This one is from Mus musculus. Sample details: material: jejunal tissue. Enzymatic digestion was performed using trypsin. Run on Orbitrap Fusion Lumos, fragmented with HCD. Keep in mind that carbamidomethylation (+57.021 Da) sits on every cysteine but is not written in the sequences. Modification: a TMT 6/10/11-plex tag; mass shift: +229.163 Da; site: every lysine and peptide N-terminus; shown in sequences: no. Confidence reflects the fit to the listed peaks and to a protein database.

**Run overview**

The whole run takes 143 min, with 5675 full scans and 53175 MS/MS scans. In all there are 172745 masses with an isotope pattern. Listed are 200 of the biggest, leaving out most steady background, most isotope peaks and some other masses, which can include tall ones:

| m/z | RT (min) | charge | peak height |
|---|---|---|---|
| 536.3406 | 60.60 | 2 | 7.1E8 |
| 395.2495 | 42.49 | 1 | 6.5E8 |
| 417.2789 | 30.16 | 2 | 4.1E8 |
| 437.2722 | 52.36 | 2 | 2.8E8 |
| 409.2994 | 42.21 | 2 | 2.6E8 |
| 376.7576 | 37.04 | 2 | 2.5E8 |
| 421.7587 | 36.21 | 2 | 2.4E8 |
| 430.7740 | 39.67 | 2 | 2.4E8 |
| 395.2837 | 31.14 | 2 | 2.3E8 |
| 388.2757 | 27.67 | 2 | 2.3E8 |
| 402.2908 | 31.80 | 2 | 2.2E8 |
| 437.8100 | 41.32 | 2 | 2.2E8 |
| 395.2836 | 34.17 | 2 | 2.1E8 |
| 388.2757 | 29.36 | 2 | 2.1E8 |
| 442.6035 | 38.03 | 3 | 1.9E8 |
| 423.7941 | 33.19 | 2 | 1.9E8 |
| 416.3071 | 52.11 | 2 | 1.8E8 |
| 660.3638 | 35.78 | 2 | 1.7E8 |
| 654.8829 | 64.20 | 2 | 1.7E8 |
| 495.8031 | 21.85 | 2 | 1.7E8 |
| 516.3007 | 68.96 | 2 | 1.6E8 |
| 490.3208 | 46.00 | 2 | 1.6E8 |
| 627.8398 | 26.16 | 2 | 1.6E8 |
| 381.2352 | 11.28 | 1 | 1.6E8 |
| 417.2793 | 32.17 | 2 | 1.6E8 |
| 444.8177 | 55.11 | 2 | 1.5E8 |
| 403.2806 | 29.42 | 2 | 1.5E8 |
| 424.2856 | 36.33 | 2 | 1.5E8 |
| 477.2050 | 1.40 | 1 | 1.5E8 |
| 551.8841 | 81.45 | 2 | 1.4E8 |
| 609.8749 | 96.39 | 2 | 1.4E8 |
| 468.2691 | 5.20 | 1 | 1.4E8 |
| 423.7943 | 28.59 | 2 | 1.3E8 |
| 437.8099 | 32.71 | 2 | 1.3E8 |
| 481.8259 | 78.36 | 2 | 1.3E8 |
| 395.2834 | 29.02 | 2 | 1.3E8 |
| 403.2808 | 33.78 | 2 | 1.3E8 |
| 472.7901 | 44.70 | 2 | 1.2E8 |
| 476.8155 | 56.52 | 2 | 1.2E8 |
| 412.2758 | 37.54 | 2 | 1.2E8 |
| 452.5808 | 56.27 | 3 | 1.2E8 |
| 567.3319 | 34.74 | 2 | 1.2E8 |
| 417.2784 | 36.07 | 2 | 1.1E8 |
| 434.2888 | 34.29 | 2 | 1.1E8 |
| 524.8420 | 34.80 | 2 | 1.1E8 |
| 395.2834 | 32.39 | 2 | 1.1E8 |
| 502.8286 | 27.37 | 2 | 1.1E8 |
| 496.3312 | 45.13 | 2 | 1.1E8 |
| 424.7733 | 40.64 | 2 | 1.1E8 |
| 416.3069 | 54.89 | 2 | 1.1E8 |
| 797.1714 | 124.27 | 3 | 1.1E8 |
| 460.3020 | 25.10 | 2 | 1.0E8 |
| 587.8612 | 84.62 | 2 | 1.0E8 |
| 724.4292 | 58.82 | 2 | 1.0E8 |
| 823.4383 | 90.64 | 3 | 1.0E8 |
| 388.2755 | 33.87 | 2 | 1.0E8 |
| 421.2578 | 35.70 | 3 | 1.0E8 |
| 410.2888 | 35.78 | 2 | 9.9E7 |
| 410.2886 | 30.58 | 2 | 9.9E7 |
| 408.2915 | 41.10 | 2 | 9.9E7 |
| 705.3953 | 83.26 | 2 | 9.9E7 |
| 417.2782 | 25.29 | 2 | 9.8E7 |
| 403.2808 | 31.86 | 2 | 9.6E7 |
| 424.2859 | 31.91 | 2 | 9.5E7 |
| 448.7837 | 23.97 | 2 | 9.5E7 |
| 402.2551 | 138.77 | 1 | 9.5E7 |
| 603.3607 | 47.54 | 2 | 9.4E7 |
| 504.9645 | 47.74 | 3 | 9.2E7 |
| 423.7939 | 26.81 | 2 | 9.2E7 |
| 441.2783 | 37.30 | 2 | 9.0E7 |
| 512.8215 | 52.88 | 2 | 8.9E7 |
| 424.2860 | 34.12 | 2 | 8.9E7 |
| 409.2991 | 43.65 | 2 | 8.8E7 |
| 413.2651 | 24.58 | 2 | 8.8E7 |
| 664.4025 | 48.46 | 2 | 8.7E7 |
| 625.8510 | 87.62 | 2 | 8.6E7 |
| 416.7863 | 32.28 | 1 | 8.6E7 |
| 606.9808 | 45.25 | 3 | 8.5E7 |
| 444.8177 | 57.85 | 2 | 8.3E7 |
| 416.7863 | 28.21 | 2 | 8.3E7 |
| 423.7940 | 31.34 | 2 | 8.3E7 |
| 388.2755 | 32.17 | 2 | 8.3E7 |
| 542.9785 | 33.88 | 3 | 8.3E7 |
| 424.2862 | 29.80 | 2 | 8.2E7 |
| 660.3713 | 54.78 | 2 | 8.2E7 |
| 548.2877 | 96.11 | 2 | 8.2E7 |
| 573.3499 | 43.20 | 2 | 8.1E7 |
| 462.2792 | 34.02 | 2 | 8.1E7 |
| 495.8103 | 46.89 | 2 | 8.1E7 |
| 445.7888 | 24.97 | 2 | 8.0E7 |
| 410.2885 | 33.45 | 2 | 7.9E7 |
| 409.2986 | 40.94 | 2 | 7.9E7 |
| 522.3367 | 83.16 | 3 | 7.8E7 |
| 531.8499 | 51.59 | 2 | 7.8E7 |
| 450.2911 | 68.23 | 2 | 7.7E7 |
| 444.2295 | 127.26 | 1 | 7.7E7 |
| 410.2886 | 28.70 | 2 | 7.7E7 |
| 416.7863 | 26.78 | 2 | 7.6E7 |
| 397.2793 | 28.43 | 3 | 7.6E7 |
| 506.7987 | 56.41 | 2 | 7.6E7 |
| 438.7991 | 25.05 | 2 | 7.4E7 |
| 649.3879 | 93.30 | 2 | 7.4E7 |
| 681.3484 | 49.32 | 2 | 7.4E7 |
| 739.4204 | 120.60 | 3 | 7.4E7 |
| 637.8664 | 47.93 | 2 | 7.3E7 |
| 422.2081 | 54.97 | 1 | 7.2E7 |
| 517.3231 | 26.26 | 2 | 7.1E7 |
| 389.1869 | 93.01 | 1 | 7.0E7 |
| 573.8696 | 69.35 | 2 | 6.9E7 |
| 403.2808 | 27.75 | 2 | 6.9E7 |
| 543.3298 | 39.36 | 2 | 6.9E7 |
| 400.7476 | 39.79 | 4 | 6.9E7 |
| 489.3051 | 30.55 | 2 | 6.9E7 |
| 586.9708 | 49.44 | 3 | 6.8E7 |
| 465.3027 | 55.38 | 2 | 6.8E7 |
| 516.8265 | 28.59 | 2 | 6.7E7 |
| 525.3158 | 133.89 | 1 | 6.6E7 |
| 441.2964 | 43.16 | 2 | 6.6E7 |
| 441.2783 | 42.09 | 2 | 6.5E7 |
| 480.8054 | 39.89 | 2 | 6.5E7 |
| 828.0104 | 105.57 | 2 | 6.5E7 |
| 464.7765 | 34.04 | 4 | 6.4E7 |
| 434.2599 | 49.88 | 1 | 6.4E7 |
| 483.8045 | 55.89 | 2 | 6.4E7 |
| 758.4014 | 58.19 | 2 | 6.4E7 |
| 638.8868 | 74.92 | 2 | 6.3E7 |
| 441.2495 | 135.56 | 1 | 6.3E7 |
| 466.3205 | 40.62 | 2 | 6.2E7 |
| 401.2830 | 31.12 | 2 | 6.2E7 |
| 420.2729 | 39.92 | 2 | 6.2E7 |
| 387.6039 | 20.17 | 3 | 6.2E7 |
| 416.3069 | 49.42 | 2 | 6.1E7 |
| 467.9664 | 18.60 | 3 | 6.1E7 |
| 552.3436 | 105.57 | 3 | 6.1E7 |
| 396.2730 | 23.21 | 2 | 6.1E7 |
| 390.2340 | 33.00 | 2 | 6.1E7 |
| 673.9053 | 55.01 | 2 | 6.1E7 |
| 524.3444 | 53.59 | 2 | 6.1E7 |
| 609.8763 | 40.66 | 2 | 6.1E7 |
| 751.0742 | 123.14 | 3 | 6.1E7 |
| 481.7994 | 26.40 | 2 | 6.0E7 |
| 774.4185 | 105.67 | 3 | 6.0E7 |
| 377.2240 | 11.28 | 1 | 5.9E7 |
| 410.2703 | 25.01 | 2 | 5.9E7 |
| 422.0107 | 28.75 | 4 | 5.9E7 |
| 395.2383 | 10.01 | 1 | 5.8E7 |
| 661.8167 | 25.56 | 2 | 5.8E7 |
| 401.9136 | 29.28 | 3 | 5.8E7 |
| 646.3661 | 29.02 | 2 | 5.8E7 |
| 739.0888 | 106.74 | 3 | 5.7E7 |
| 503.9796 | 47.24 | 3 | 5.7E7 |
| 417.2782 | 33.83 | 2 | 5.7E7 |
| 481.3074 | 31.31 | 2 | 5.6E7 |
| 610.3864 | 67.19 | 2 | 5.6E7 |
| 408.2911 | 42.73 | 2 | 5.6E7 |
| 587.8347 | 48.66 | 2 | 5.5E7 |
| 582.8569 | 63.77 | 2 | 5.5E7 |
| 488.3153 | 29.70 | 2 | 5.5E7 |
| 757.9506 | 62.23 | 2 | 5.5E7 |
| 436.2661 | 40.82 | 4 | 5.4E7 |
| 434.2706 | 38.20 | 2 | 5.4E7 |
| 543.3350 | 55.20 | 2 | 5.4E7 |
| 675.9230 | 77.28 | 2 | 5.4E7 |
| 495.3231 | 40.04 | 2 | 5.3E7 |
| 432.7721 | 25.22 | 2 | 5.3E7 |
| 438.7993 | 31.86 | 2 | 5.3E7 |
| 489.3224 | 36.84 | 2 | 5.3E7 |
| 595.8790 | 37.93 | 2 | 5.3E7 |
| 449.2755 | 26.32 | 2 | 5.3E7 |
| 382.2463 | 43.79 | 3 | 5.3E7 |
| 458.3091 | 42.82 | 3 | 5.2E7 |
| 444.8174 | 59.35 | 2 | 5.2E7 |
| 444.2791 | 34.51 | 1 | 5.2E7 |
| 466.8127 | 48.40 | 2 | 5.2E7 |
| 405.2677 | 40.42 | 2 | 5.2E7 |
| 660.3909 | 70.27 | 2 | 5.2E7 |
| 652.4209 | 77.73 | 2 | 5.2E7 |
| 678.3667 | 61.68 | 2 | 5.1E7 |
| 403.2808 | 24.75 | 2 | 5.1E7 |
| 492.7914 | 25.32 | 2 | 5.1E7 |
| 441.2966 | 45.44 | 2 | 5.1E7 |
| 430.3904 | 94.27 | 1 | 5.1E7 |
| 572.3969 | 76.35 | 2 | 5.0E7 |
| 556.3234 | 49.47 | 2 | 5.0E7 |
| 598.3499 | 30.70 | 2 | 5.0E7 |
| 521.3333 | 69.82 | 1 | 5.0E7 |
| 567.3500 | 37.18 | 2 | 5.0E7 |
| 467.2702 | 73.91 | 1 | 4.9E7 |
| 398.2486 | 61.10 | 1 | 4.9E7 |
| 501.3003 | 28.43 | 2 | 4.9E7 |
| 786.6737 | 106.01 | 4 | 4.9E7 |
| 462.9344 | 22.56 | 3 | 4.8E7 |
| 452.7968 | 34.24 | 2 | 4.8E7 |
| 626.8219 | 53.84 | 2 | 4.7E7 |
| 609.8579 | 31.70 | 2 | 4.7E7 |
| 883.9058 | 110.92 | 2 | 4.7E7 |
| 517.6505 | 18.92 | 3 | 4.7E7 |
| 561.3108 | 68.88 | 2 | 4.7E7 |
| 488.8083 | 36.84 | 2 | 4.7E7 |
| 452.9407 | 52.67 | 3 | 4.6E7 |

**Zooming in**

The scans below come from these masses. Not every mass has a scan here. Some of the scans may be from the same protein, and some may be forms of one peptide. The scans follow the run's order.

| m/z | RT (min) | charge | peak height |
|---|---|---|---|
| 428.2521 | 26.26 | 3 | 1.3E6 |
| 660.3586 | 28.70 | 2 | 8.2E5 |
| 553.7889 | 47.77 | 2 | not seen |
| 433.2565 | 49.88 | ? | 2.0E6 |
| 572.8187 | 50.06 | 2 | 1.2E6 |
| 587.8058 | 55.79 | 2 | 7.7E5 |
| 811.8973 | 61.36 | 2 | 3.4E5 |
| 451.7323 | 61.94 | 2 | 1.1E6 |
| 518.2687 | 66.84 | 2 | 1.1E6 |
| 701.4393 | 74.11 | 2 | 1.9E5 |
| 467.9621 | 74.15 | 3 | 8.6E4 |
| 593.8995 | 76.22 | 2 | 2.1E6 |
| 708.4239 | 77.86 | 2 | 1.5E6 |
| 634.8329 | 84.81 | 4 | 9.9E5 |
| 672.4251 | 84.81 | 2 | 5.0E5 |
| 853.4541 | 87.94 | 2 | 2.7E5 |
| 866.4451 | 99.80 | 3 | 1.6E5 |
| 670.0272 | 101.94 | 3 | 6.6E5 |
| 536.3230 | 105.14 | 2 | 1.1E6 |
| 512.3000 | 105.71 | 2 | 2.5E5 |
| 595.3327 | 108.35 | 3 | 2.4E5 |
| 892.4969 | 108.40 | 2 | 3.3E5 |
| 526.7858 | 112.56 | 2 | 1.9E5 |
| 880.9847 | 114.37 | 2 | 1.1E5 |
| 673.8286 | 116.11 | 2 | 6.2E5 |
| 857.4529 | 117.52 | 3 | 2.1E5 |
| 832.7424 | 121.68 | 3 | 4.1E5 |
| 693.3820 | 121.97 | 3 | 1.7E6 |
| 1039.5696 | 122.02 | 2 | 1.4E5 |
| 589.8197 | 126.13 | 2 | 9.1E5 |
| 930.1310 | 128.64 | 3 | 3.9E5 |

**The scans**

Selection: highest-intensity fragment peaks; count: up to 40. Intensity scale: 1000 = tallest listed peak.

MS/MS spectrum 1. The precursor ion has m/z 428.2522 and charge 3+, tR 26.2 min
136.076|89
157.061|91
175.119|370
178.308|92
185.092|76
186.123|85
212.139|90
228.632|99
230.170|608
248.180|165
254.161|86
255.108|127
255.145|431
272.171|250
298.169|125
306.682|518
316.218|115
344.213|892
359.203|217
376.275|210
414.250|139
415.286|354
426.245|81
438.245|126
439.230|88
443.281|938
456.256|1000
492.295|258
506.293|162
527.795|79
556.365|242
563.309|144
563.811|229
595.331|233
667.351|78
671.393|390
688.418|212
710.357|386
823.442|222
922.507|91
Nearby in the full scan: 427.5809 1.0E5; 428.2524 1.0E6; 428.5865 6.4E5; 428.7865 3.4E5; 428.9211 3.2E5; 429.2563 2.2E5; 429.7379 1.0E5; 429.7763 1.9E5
Likeliest peptide: NVLDRPSPR
Probability: 0.99
Assignments: y4 = 456.256; b2 = 443.281; b1 = 344.213; tag ion = 230.170; y5++ = 306.682; y2-NH3 = 255.145; b4 = 671.393; y6-NH3 = 710.357; y1 = 175.119; a2 = 415.286; y2 = 272.171; b3 = 556.365; y5-NH3 = 595.331; y7-NH3 = 823.442; y3 = 359.203; b7++ = 506.293; b5++ = 414.250; y4-H2O = 438.245; y5-NH3++ = 298.169; a1 = 316.218; y4++ = 228.632; y8-NH3 = 922.507; y4-NH3 = 439.230; y2-H2O = 254.161; int(PS) = 185.092

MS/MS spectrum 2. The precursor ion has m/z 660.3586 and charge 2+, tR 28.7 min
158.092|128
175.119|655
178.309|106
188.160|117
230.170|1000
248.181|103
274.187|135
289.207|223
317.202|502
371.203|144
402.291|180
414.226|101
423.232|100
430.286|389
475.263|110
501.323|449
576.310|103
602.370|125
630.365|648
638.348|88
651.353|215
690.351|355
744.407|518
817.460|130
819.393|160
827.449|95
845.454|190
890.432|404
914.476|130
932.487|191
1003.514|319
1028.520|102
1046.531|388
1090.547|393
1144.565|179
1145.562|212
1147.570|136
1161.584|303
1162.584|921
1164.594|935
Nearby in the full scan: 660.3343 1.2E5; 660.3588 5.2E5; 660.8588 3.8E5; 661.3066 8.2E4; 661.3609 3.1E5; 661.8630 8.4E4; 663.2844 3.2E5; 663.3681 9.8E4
Likeliest peptide: SLAENTSNVR
Probability: 0.99
Assignments: tag ion = 230.170; y1 = 175.119; b4 = 630.365; b5 = 744.407; b1 = 317.202; b3 = 501.323; y8 = 890.432; b2 = 430.286; b8 = 1046.531; y6 = 690.351; y9 = 1003.514; a1 = 289.207; precursor-H2O++ = 651.353; b7 = 932.487; b6 = 845.454; a2 = 402.291; y7 = 819.393; y3-NH3 = 371.203; y2 = 274.187; b7-H2O = 914.476; a6 = 817.460; y1-NH3 = 158.092; a4 = 602.370; y4 = 475.263; y5 = 576.310; b8-H2O = 1028.520; b6-H2O = 827.449

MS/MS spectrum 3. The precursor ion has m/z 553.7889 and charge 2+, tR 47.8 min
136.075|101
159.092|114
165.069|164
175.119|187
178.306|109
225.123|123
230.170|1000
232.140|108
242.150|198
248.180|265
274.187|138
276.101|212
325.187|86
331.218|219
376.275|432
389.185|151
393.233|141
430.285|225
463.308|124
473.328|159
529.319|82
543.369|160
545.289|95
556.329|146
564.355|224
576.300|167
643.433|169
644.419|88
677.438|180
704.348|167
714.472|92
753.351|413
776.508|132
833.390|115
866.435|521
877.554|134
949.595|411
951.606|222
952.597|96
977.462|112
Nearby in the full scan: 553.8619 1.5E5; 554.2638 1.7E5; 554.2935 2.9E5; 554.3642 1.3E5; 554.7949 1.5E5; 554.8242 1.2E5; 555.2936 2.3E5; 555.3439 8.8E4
Likeliest peptide: MIDDEVR
Probability: 0.35
Competing matches: another sequence or form (0.65)
Assignments: tag ion = 230.170; y1 = 175.119; b4 = 704.348; y2 = 274.187; b5 = 833.390

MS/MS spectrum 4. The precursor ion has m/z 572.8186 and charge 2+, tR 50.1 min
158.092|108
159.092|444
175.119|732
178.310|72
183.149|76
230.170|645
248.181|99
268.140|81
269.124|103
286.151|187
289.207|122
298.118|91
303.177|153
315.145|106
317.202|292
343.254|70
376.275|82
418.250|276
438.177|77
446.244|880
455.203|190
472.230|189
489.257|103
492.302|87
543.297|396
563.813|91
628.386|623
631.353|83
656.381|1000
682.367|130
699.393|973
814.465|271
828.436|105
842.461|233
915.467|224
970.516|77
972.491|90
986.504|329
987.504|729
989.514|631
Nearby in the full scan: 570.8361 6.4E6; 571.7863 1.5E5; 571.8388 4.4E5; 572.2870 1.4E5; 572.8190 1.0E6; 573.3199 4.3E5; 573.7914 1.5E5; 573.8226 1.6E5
Likeliest peptide: SEPIWQR
Probability: 0.99
Assignments: b4 = 656.381; y5 = 699.393; b2 = 446.244; y1 = 175.119; tag ion = 230.170; a4 = 628.386; imm. W = 159.092; b3 = 543.297; b1 = 317.202; a2 = 418.250; a5 = 814.465; b5 = 842.461; y3-NH3 = 472.230; y2-NH3 = 286.151; y2 = 303.177; y5-NH3 = 682.367; a1 = 289.207; y1-NH3 = 158.092; int(WQ) = 315.145; y6 = 828.436; y3 = 489.257; precursor-H2O++ = 563.813; b6 = 970.516

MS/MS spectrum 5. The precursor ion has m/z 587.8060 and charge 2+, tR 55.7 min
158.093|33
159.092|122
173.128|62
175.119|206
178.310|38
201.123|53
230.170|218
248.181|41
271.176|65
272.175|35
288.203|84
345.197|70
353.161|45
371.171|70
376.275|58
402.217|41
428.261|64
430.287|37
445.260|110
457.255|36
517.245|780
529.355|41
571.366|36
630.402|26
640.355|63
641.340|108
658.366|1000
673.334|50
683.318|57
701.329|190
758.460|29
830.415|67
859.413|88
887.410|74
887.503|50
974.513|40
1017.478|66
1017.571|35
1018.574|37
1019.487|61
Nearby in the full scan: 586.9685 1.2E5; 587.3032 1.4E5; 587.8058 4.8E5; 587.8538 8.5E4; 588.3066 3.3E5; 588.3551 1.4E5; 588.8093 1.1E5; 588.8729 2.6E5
Likeliest peptide: DGDPSWIR
Probability: 0.99
Assignments: y5 = 658.366; b3 = 517.245; tag ion = 230.170; y1 = 175.119; b5 = 701.329; imm. W = 159.092; y5-NH3 = 641.340; a6 = 859.413; y2 = 288.203; b6 = 887.410; b1 = 345.197; int(PSW) = 371.171; y7 = 830.415; y2-NH3 = 271.176; y5-H2O = 640.355; b5-H2O = 683.318; a5 = 673.334; int(PSW-H2O) = 353.161; b2 = 402.217; y3-NH3 = 457.255; y1-NH3 = 158.093

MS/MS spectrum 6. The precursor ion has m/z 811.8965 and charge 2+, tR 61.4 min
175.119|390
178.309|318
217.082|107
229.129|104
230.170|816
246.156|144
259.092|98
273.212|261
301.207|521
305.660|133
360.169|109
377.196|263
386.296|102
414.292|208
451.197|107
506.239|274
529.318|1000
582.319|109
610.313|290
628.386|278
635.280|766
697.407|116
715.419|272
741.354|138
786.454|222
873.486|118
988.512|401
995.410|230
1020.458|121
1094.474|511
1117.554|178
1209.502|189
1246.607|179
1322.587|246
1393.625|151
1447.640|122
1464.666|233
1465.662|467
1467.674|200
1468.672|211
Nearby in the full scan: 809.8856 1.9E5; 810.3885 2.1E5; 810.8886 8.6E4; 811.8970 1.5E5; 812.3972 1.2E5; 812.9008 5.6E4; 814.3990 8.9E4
Likeliest peptide: ALDVSASDEEMAR
Probability: 0.99
Assignments: b3 = 529.318; tag ion = 230.170; y5 = 635.280; b1 = 301.207; y10 = 1094.474; b8 = 988.512; y1 = 175.119; b4 = 628.386; y4 = 506.239; b5 = 715.419; y3 = 377.196; a1 = 273.212; y12 = 1322.587; y9 = 995.410; b6 = 786.454; b2 = 414.292; y11 = 1209.502; b10 = 1246.607; b9 = 1117.554; y2 = 246.156; b7 = 873.486; b5-H2O = 697.407; y3-NH3 = 360.169; y2-NH3 = 229.129; a2 = 386.296; int(EE) = 259.092

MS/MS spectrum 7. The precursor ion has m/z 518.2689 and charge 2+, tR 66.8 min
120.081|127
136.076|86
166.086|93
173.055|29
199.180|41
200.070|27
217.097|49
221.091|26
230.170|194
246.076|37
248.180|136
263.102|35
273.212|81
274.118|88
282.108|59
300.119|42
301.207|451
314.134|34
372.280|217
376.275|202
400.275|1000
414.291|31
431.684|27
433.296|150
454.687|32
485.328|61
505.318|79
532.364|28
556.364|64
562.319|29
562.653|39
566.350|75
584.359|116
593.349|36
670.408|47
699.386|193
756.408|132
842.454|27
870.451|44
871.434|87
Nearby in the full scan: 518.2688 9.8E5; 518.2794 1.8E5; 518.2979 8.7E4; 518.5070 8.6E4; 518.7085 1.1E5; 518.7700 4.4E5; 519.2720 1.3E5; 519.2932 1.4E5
Likeliest peptide: AVPSDGNF
Probability: 0.99
Assignments: b2 = 400.275; b1 = 301.207; a2 = 372.280; tag ion = 230.170; b5 = 699.386; b6 = 756.408; imm. F = 120.081; b4 = 584.359; y1 = 166.086; a1 = 273.212; b4-H2O = 566.350; a4 = 556.364; int(PSD-H2O) = 282.108; b7 = 870.451; int(PSD) = 300.119; y2-NH3 = 263.102; int(DG) = 173.055; a7 = 842.454

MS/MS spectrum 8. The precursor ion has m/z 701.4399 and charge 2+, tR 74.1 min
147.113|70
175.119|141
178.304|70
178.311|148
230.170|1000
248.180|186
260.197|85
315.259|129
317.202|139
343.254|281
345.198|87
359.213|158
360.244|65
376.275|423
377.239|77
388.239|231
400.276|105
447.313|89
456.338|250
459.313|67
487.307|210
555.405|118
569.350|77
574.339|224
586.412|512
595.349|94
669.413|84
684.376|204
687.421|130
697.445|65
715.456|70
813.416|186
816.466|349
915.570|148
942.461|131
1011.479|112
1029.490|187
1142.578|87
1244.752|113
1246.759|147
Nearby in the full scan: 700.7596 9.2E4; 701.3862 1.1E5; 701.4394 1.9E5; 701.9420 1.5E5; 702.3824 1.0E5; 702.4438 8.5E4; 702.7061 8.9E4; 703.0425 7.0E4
Likeliest peptide: SAVSLEPIK
Probability: 0.99
Assignments: tag ion = 230.170; y3 = 586.412; y1 = 376.275; b6 = 816.466; b2 = 388.239; b4 = 574.339; b3 = 487.307; y6 = 915.570; b1 = 317.202; b5 = 687.421; b5-H2O = 669.413; y4 = 715.456; a3 = 459.313; y4-H2O = 697.445; a2 = 360.244

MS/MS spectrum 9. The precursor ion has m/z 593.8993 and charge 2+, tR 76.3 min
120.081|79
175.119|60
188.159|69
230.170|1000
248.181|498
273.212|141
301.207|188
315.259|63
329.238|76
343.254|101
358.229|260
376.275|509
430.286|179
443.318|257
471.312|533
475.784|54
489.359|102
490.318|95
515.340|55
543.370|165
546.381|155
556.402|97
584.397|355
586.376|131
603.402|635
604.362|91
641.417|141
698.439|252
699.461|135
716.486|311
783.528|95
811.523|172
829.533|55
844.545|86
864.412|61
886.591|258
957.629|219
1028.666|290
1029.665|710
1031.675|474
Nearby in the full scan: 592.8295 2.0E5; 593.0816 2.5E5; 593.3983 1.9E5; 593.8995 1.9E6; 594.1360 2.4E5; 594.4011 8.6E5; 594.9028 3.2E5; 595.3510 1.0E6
Likeliest peptide: AGLIGGIK
Probability: 0.99
Assignments: tag ion = 230.170; y4 = 603.402; b3 = 471.312; y1 = 376.275; b4 = 584.397; y5 = 716.486; b2 = 358.229; y7 = 886.591; a3 = 443.318; b6 = 698.439; b1 = 301.207; b7 = 811.523; y3 = 546.381; b5 = 641.417; a1 = 273.212; y5-NH3 = 699.461; y4-NH3 = 586.376; y2 = 489.359; a4 = 556.402; a7 = 783.528

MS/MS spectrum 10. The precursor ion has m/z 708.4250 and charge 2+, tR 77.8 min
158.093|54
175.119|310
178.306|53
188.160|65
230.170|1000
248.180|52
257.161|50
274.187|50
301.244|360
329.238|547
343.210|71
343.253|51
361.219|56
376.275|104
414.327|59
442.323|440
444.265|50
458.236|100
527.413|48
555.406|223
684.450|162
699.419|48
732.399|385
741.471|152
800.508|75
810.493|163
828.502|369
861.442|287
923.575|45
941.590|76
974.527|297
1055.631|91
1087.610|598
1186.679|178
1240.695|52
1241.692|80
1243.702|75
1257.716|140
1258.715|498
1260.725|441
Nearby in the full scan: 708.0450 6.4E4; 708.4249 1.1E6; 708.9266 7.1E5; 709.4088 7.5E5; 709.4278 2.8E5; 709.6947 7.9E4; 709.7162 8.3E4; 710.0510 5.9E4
Likeliest peptide: VLIEGSINSVR
Probability: 0.99
Assignments: tag ion = 230.170; y10 = 1087.610; b1 = 329.238; b2 = 442.323; y7 = 732.399; b6 = 828.502; a1 = 301.244; y1 = 175.119; y9 = 974.527; y8 = 861.442; b3 = 555.406; b6-H2O = 810.493; b4 = 684.450; b5 = 741.471; y4-NH3 = 458.236; b8 = 1055.631; b7 = 941.590; a6 = 800.508; y3-H2O = 343.210; a2 = 414.327; y3 = 361.219; y1-NH3 = 158.093; y2 = 274.187; y2-NH3 = 257.161; a3 = 527.413; precursor-H2O++ = 699.419; b7-H2O = 923.575

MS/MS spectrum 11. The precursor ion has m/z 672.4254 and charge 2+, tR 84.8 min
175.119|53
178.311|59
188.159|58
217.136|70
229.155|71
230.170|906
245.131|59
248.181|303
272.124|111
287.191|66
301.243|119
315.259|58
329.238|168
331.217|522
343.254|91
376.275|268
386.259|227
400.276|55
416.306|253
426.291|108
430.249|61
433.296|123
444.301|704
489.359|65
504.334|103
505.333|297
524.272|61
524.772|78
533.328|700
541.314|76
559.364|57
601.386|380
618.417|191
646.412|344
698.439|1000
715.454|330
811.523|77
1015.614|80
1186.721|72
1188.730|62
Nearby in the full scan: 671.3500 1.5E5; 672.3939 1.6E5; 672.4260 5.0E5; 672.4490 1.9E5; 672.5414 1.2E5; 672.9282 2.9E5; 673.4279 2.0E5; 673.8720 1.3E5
Likeliest peptide: VGFLPPAGK
Probability: 0.99
Assignments: y5 = 698.439; tag ion = 230.170; b3 = 533.328; y4 = 601.386; b4 = 646.412; a3 = 505.333; y1 = 376.275; b2 = 386.259; a4 = 618.417; b1 = 329.238; y2 = 433.296; a1 = 301.243; y3 = 504.334; y8 = 1015.614; y6 = 811.523

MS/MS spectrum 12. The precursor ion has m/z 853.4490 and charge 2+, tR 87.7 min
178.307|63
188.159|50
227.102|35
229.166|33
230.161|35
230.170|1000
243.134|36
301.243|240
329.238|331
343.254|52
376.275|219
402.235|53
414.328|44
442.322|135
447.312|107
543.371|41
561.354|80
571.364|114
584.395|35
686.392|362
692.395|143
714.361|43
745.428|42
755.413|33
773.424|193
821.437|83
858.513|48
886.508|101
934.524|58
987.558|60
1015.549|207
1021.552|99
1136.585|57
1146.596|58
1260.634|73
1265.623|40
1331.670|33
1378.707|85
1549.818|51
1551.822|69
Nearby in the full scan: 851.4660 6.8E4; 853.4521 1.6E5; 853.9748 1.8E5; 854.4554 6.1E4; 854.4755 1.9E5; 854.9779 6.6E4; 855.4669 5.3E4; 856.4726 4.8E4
Likeliest peptide: not identified

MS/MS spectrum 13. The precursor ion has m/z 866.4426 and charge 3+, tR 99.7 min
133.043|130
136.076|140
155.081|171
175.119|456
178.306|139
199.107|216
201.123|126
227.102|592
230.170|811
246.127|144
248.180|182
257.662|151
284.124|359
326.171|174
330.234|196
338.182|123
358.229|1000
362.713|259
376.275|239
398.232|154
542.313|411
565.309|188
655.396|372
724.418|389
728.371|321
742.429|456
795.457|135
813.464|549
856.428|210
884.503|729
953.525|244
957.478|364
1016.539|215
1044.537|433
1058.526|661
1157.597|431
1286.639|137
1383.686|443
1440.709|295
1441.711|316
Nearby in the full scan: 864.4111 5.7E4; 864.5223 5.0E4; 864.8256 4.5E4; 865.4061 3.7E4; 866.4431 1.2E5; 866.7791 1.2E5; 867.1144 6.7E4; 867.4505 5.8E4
Likeliest peptide: QPSLSAACLGPEVTTQYGGLYR
Probability: 0.99
Assignments: b1 = 358.229; tag ion = 230.170; b7 = 884.503; y9 = 1058.526; int(PE) = 227.102; b6 = 813.464; b5 = 742.429; y1 = 175.119; y12 = 1383.686; b8 = 1044.537; b3 = 542.313; b5-H2O = 724.418; b4 = 655.396; y8 = 957.478; int(GPE) = 284.124; y6 = 728.371; int(PE-CO) = 199.107; a8 = 1016.539; y7 = 856.428; a1 = 330.234; y5 = 565.309; int(PEV) = 326.171; int(GP) = 155.081; imm. Y = 136.076; y11 = 1286.639; b6-H2O = 795.457; imm. C(cam) = 133.043; int(SL) = 201.123; y2 = 338.182

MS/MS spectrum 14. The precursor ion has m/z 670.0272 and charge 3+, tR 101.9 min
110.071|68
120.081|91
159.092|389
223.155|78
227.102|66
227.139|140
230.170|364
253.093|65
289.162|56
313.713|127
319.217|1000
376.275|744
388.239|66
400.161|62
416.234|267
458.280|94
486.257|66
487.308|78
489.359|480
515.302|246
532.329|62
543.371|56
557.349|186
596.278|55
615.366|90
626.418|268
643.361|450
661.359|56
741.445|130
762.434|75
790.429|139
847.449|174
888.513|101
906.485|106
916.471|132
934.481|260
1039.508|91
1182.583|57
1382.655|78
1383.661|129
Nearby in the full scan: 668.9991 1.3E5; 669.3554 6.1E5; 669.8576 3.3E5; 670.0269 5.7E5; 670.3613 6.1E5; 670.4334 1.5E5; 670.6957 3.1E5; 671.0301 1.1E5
Likeliest peptide: GEVQFGSWFDHIK
Probability: 0.99
Assignments: y1 = 376.275; y2 = 489.359; b4 = 643.361; imm. W = 159.092; tag ion = 230.170; y3 = 626.418; b2 = 416.234; b7 = 934.481; b3 = 515.302; b6 = 847.449; b5 = 790.429; b7-H2O = 916.471; y4 = 741.445; b10 isotope = 1383.661; y3++ = 313.713; a7 = 906.485; y5 = 888.513; imm. F = 120.081; a4 = 615.366; b10 = 1382.655; a3 = 487.308; a5 = 762.434; imm. H = 110.071; a2 = 388.239; int(DH) = 253.093; int(FDH) = 400.161

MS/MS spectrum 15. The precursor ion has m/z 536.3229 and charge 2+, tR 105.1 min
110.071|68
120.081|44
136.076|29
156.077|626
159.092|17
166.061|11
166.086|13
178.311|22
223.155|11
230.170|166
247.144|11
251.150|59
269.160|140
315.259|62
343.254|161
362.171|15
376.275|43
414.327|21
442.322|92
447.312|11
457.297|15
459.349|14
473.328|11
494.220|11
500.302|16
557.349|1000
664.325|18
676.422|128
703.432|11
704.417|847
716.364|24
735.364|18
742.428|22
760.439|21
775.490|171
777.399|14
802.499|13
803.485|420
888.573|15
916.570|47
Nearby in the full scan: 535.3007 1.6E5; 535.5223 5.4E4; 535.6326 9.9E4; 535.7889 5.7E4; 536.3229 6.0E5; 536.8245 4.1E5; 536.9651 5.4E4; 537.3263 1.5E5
Likeliest peptide: LVDFVIH
Probability: 0.99
Assignments: b3 = 557.349; b4 = 704.417; y1 = 156.077; b5 = 803.485; a5 = 775.490; tag ion = 230.170; b1 = 343.254; y2 = 269.160; a4 = 676.422; b2 = 442.322; imm. H = 110.071; a1 = 315.259; y2-H2O = 251.150; b6 = 916.570; imm. F = 120.081; a2 = 414.327; int(VDF) = 362.171; a6 = 888.573; int(FV) = 247.144

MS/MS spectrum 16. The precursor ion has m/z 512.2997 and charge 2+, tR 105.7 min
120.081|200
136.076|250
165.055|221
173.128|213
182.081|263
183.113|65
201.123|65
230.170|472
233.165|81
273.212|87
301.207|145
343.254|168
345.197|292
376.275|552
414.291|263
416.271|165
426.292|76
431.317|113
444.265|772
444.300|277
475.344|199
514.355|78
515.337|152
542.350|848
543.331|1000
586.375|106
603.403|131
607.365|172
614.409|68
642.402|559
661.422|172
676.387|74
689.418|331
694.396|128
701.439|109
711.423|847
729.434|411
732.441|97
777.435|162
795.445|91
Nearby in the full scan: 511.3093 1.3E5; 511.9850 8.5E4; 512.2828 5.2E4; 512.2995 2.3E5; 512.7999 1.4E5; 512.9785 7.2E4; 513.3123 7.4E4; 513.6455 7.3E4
Likeliest peptide: DVVVSLY
Probability: 0.99
Assignments: b3 = 543.331; b5-H2O = 711.423; b2 = 444.265; b4 = 642.402; tag ion = 230.170; b5 = 729.434; b1 = 345.197; y1 = 182.081; imm. Y = 136.076; int(SL-CO) = 173.128; a2 = 416.271; a3 = 515.337; a5 = 701.439; a4 = 614.409; int(SL) = 201.123; int(SL-H2O) = 183.113

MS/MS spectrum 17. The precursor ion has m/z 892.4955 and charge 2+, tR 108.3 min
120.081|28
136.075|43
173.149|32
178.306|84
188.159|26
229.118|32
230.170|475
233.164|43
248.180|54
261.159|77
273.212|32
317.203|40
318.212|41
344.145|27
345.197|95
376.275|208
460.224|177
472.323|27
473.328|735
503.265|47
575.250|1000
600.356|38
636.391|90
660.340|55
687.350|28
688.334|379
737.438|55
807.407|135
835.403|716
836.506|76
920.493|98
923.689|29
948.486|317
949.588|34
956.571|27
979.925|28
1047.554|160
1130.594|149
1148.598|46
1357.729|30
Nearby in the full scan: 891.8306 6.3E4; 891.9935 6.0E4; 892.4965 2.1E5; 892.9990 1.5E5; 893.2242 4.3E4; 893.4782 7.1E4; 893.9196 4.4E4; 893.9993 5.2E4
Likeliest peptide: DDDIFIVTYPK
Probability: 0.99
Assignments: b3 = 575.250; y2 = 473.328; b5 = 835.403; tag ion = 230.170; b4 = 688.334; b6 = 948.486; y1 = 376.275; b2 = 460.224; b7 = 1047.554; b8-H2O = 1130.594; a5 = 807.407; a6 = 920.493; b1 = 345.197; y3 = 636.391; int(IF) = 261.159; y5 = 836.506; a4 = 660.340; y4 = 737.438; b8 = 1148.598; int(IF-CO) = 233.164; imm. Y = 136.075; a1 = 317.203; y6 = 949.588; int(DI) = 229.118; imm. F = 120.081; int(DDI) = 344.145

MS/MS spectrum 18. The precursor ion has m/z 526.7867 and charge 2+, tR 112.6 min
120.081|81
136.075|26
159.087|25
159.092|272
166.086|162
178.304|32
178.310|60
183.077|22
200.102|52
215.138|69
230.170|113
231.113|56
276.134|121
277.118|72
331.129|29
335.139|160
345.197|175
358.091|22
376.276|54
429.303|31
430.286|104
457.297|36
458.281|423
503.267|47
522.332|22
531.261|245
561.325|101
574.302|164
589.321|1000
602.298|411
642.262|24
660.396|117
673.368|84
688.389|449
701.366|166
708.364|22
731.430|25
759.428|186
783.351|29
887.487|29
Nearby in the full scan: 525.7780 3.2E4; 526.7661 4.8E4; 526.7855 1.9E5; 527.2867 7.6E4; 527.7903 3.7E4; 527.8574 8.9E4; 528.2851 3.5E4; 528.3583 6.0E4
Likeliest peptide: DLMVAQF
Probability: 0.99
Assignments: b3 = 589.321; b4 = 688.389; b2 = 458.281; b5 = 759.428; b1 = 345.197; y1 = 166.086; y2-H2O = 276.134; a4 = 660.396; tag ion = 230.170; a2 = 430.286; a3 = 561.325; imm. F = 120.081; y2-NH3 = 277.118; int(AQ) = 200.102; b6 = 887.487; a5 = 731.430

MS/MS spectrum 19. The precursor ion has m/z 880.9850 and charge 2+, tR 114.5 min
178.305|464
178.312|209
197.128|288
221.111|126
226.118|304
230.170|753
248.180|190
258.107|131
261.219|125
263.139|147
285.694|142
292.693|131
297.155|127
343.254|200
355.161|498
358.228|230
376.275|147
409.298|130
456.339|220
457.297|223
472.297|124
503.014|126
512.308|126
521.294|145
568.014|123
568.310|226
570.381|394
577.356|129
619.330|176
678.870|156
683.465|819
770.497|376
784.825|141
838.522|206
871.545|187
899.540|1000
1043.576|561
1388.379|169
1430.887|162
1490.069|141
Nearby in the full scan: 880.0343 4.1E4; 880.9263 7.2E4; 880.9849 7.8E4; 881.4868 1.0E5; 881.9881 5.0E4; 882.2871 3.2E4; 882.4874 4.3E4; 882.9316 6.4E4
Likeliest peptide: QVLLSEPQEAAALY
Probability: 0.65
Competing matches: another sequence or form (0.35)
Assignments: b6 = 899.540; b4 = 683.465; tag ion = 230.170; int(EPQ) = 355.161; b3 = 570.381; b5 = 770.497; b1 = 358.228; b2 = 457.297; a6 = 871.545

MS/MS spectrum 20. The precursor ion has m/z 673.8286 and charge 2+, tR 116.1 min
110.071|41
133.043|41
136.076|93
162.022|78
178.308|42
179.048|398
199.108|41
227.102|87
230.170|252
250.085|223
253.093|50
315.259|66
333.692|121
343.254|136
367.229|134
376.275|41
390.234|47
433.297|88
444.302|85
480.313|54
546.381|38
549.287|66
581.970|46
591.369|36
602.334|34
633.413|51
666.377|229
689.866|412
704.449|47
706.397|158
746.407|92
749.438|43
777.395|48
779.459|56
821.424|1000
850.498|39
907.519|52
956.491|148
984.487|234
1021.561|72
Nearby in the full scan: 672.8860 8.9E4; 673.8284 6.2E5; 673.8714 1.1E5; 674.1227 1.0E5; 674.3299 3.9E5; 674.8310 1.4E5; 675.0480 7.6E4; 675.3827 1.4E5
Likeliest peptide: ITFDDYIAC
Probability: 0.99
Assignments: b5 = 821.424; y1 = 179.048; tag ion = 230.170; b6 = 984.487; y2 = 250.085; b4 = 706.397; a6 = 956.491; b1 = 343.254; imm. Y = 136.076; b2 = 444.302; a1 = 315.259; imm. C(cam) = 133.043; b3 = 591.369

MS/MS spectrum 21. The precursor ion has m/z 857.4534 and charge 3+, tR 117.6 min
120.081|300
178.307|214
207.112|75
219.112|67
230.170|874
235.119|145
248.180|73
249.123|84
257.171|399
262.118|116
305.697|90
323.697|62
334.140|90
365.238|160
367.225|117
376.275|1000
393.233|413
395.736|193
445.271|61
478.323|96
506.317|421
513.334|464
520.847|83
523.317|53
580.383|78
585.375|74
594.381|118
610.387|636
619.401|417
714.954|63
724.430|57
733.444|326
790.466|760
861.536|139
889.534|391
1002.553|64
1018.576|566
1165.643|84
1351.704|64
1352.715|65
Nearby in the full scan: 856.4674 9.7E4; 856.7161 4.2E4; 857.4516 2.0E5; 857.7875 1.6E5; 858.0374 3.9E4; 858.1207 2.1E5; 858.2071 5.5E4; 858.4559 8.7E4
Likeliest peptide: YLLNGVEFADSFNFNPHK
Probability: 0.99
Assignments: y1 = 376.275; tag ion = 230.170; b5 = 790.466; y3 = 610.387; b7 = 1018.576; y2 = 513.334; b2 = 506.317; b3 = 619.401; b1 = 393.233; y2++ = 257.171; b6 = 889.534; b4 = 733.444; imm. F = 120.081; a1 = 365.238; int(PH) = 235.119; a6 = 861.536; int(FN) = 262.118; a2 = 478.323; int(FAD) = 334.140; y3++ = 305.697; b8 = 1165.643; int(FA) = 219.112; b10 isotope = 1352.715; b10 = 1351.704; y4 = 724.430

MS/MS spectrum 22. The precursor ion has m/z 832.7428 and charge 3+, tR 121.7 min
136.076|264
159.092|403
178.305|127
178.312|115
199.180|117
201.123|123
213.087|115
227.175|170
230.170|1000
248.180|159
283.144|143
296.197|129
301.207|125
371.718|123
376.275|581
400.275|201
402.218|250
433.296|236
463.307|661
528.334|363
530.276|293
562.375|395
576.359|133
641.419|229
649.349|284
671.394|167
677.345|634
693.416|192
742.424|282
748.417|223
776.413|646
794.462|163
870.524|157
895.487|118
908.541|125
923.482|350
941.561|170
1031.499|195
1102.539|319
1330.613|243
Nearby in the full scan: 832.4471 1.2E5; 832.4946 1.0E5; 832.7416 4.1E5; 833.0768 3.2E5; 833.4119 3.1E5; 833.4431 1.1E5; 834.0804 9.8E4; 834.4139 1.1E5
Likeliest peptide: GDQFVFYEDWGETMVSK
Probability: 0.99
Assignments: tag ion = 230.170; y2 = 463.307; b5 = 776.413; b4 = 677.345; y1 = 376.275; imm. W = 159.092; y3 = 562.375; b6 = 923.482; b3 = 530.276; a4 = 649.349; imm. Y = 136.076; b2 = 402.218; b9 = 1330.613; a5 = 748.417; y4 = 693.416; y5 = 794.462; a6 = 895.487

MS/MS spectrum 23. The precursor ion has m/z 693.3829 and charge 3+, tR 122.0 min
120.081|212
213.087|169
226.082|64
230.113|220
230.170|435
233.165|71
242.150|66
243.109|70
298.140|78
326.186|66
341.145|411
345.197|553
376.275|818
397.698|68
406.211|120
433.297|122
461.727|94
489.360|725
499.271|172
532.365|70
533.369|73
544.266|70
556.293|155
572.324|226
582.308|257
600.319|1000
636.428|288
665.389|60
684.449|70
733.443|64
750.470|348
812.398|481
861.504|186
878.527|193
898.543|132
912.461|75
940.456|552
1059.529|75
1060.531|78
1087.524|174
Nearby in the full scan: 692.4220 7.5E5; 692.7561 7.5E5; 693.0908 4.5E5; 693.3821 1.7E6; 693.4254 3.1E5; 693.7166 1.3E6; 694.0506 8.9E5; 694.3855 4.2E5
Likeliest peptide: DPGTPDQFLQNFLK
Probability: 0.99
Assignments: b4 = 600.319; y1 = 376.275; y2 = 489.360; b1 = 345.197; b7 = 940.456; b6 = 812.398; tag ion = 230.170; int(PDQ) = 341.145; y4 = 750.470; y3 = 636.428; b4-H2O = 582.308; a4 = 572.324; imm. F = 120.081; y5 = 878.527; y5-NH3 = 861.504; b8 = 1087.524; b3 = 499.271; int(PD) = 213.087; a8 isotope = 1060.531; a8 = 1059.529; a7 = 912.461; int(QN) = 243.109; int(LQ) = 242.150; y4-NH3 = 733.443

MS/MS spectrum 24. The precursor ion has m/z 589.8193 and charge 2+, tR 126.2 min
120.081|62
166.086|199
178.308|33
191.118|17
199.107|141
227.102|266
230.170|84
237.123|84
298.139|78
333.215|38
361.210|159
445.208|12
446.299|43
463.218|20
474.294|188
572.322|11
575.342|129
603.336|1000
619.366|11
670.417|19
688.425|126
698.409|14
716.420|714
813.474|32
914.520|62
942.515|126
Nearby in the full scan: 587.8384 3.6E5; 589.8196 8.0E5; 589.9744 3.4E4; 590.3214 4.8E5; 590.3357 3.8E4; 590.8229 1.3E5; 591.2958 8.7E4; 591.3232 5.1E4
Likeliest peptide: MLELPEAF
Probability: 0.99
Assignments: b3 = 603.336; b4 = 716.420; int(PE) = 227.102; y1 = 166.086; b2 = 474.294; b1 = 361.210; int(PE-CO) = 199.107; a3 = 575.342; b6 = 942.515; a4 = 688.425; y2 = 237.123; tag ion = 230.170; int(PEA) = 298.139; a6 = 914.520; imm. F = 120.081; a2 = 446.299; a1 = 333.215; b5 = 813.474; y4 = 463.218; b4-H2O = 698.409; y4-H2O = 445.208

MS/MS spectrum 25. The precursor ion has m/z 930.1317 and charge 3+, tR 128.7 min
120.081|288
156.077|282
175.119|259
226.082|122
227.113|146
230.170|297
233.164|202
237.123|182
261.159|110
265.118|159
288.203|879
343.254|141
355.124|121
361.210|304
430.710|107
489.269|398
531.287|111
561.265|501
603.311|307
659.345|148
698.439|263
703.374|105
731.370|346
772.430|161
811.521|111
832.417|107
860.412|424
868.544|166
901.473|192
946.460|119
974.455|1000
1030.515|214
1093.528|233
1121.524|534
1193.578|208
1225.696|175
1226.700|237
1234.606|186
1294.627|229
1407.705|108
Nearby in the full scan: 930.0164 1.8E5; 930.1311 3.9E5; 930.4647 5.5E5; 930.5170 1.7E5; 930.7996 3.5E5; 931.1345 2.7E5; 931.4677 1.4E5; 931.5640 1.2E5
Likeliest peptide: MQNQENFLFITYEELQQDLR
Probability: 0.99
Assignments: b6 = 974.455; y2 = 288.203; b7 = 1121.524; b5 = 860.412; b2 = 489.269; b4 = 731.370; b3 = 603.311; b1 = 361.210; tag ion = 230.170; imm. F = 120.081; y1 = 175.119; a7 = 1093.528; y10 = 1294.627; y8 = 1030.515; y9 = 1193.578; int(FL-CO) = 233.164; y7 = 901.473; b8 = 1234.606; int(TY-CO) = 237.123; y6 = 772.430; int(TY) = 265.118; y5 = 659.345; a6 = 946.460; y4 = 531.287; int(FL) = 261.159; y11 = 1407.705; a5 = 832.417; a4 = 703.374

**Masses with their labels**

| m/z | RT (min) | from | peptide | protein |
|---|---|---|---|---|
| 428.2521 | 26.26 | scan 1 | NVLDRPSPR | Sult2b1 |
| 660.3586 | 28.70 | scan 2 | SLAENTSNVR | Sult2b1 |
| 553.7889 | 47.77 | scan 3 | MIDDEVR (only a guess) | Afg3l2, if the peptide is right |
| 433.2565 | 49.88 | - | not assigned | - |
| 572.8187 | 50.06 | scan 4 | SEPIWQR | Sult2b1 |
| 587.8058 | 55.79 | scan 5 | DGDPSWIR | Sult2b1 |
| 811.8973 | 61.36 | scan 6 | ALDVSASDEEMAR | Apeh |
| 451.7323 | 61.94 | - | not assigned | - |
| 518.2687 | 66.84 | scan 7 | AVPSDGNF | Ddc |
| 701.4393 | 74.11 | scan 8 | SAVSLEPIK | Strap |
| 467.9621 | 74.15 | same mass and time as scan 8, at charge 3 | SAVSLEPIK | Strap |
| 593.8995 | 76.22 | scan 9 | AGLIGGIK | Ddc |
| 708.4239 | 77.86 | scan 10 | VLIEGSINSVR | Arpc4 |
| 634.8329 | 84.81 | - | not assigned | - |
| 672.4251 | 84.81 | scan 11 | VGFLPPAGK | Apeh |
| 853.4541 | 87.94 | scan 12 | not assigned | - |
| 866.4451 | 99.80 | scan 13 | QPSLSAACLGPEVTTQYGGLYR | Apeh |
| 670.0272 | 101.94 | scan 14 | GEVQFGSWFDHIK | Sult2b1 |
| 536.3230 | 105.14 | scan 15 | LVDFVIH | Arpc4 |
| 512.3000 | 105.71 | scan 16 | DVVVSLY | Sult2b1 |
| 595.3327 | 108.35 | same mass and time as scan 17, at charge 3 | DDDIFIVTYPK | Sult2b1 (or a close relative) |
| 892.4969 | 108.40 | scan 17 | DDDIFIVTYPK | Sult2b1 (or a close relative) |
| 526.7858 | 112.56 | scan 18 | DLMVAQF | Apeh |
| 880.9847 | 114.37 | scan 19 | QVLLSEPQEAAALY (uncertain) | Apeh, if the peptide is right |
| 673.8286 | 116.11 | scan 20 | ITFDDYIAC | Sri |
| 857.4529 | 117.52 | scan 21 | YLLNGVEFADSFNFNPHK | Ddc |
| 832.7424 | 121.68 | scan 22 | GDQFVFYEDWGETMVSK | Apeh |
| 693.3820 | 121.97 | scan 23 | DPGTPDQFLQNFLK | Sult2b1 |
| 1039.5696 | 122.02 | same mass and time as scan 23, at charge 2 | DPGTPDQFLQNFLK | Sult2b1 |
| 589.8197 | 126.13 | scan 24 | MLELPEAF | Ddc |
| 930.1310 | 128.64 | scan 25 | MQNQENFLFITYEELQQDLR | Sult2b1 |

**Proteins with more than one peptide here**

- Scans 1, 2, 4, 5, 14, 16, 17, 23 and 25: 9 peptides of Sulfotransferase 2B1 (Sult2b1, O35400). These scans cover residues 47-67, 83-97, 109-117, 148-154, 165-191 and 196-215 of its 338 residues. 1 of the peptides could also come from a close relative.
- Scans 6, 11, 13, 18 and 22: 5 peptides of Acylamino-acid-releasing enzyme (Apeh, Q8R146). These scans cover residues 23-44, 181-193, 203-219, 418-424 and 435-443 of its 732 residues. Scan 19 may belong here too.
- Scans 7, 9, 21 and 24: 4 peptides of Aromatic-L-amino-acid decarboxylase (Ddc, O88533). These scans cover residues 125-132, 198-205, 208-215 and 286-303 of its 480 residues.
- Scans 10 and 15: 2 peptides of Actin-related protein 2/3 complex subunit 4 (Arpc4, P59999). These scans cover residues 61-71 and 131-137 of its 168 residues.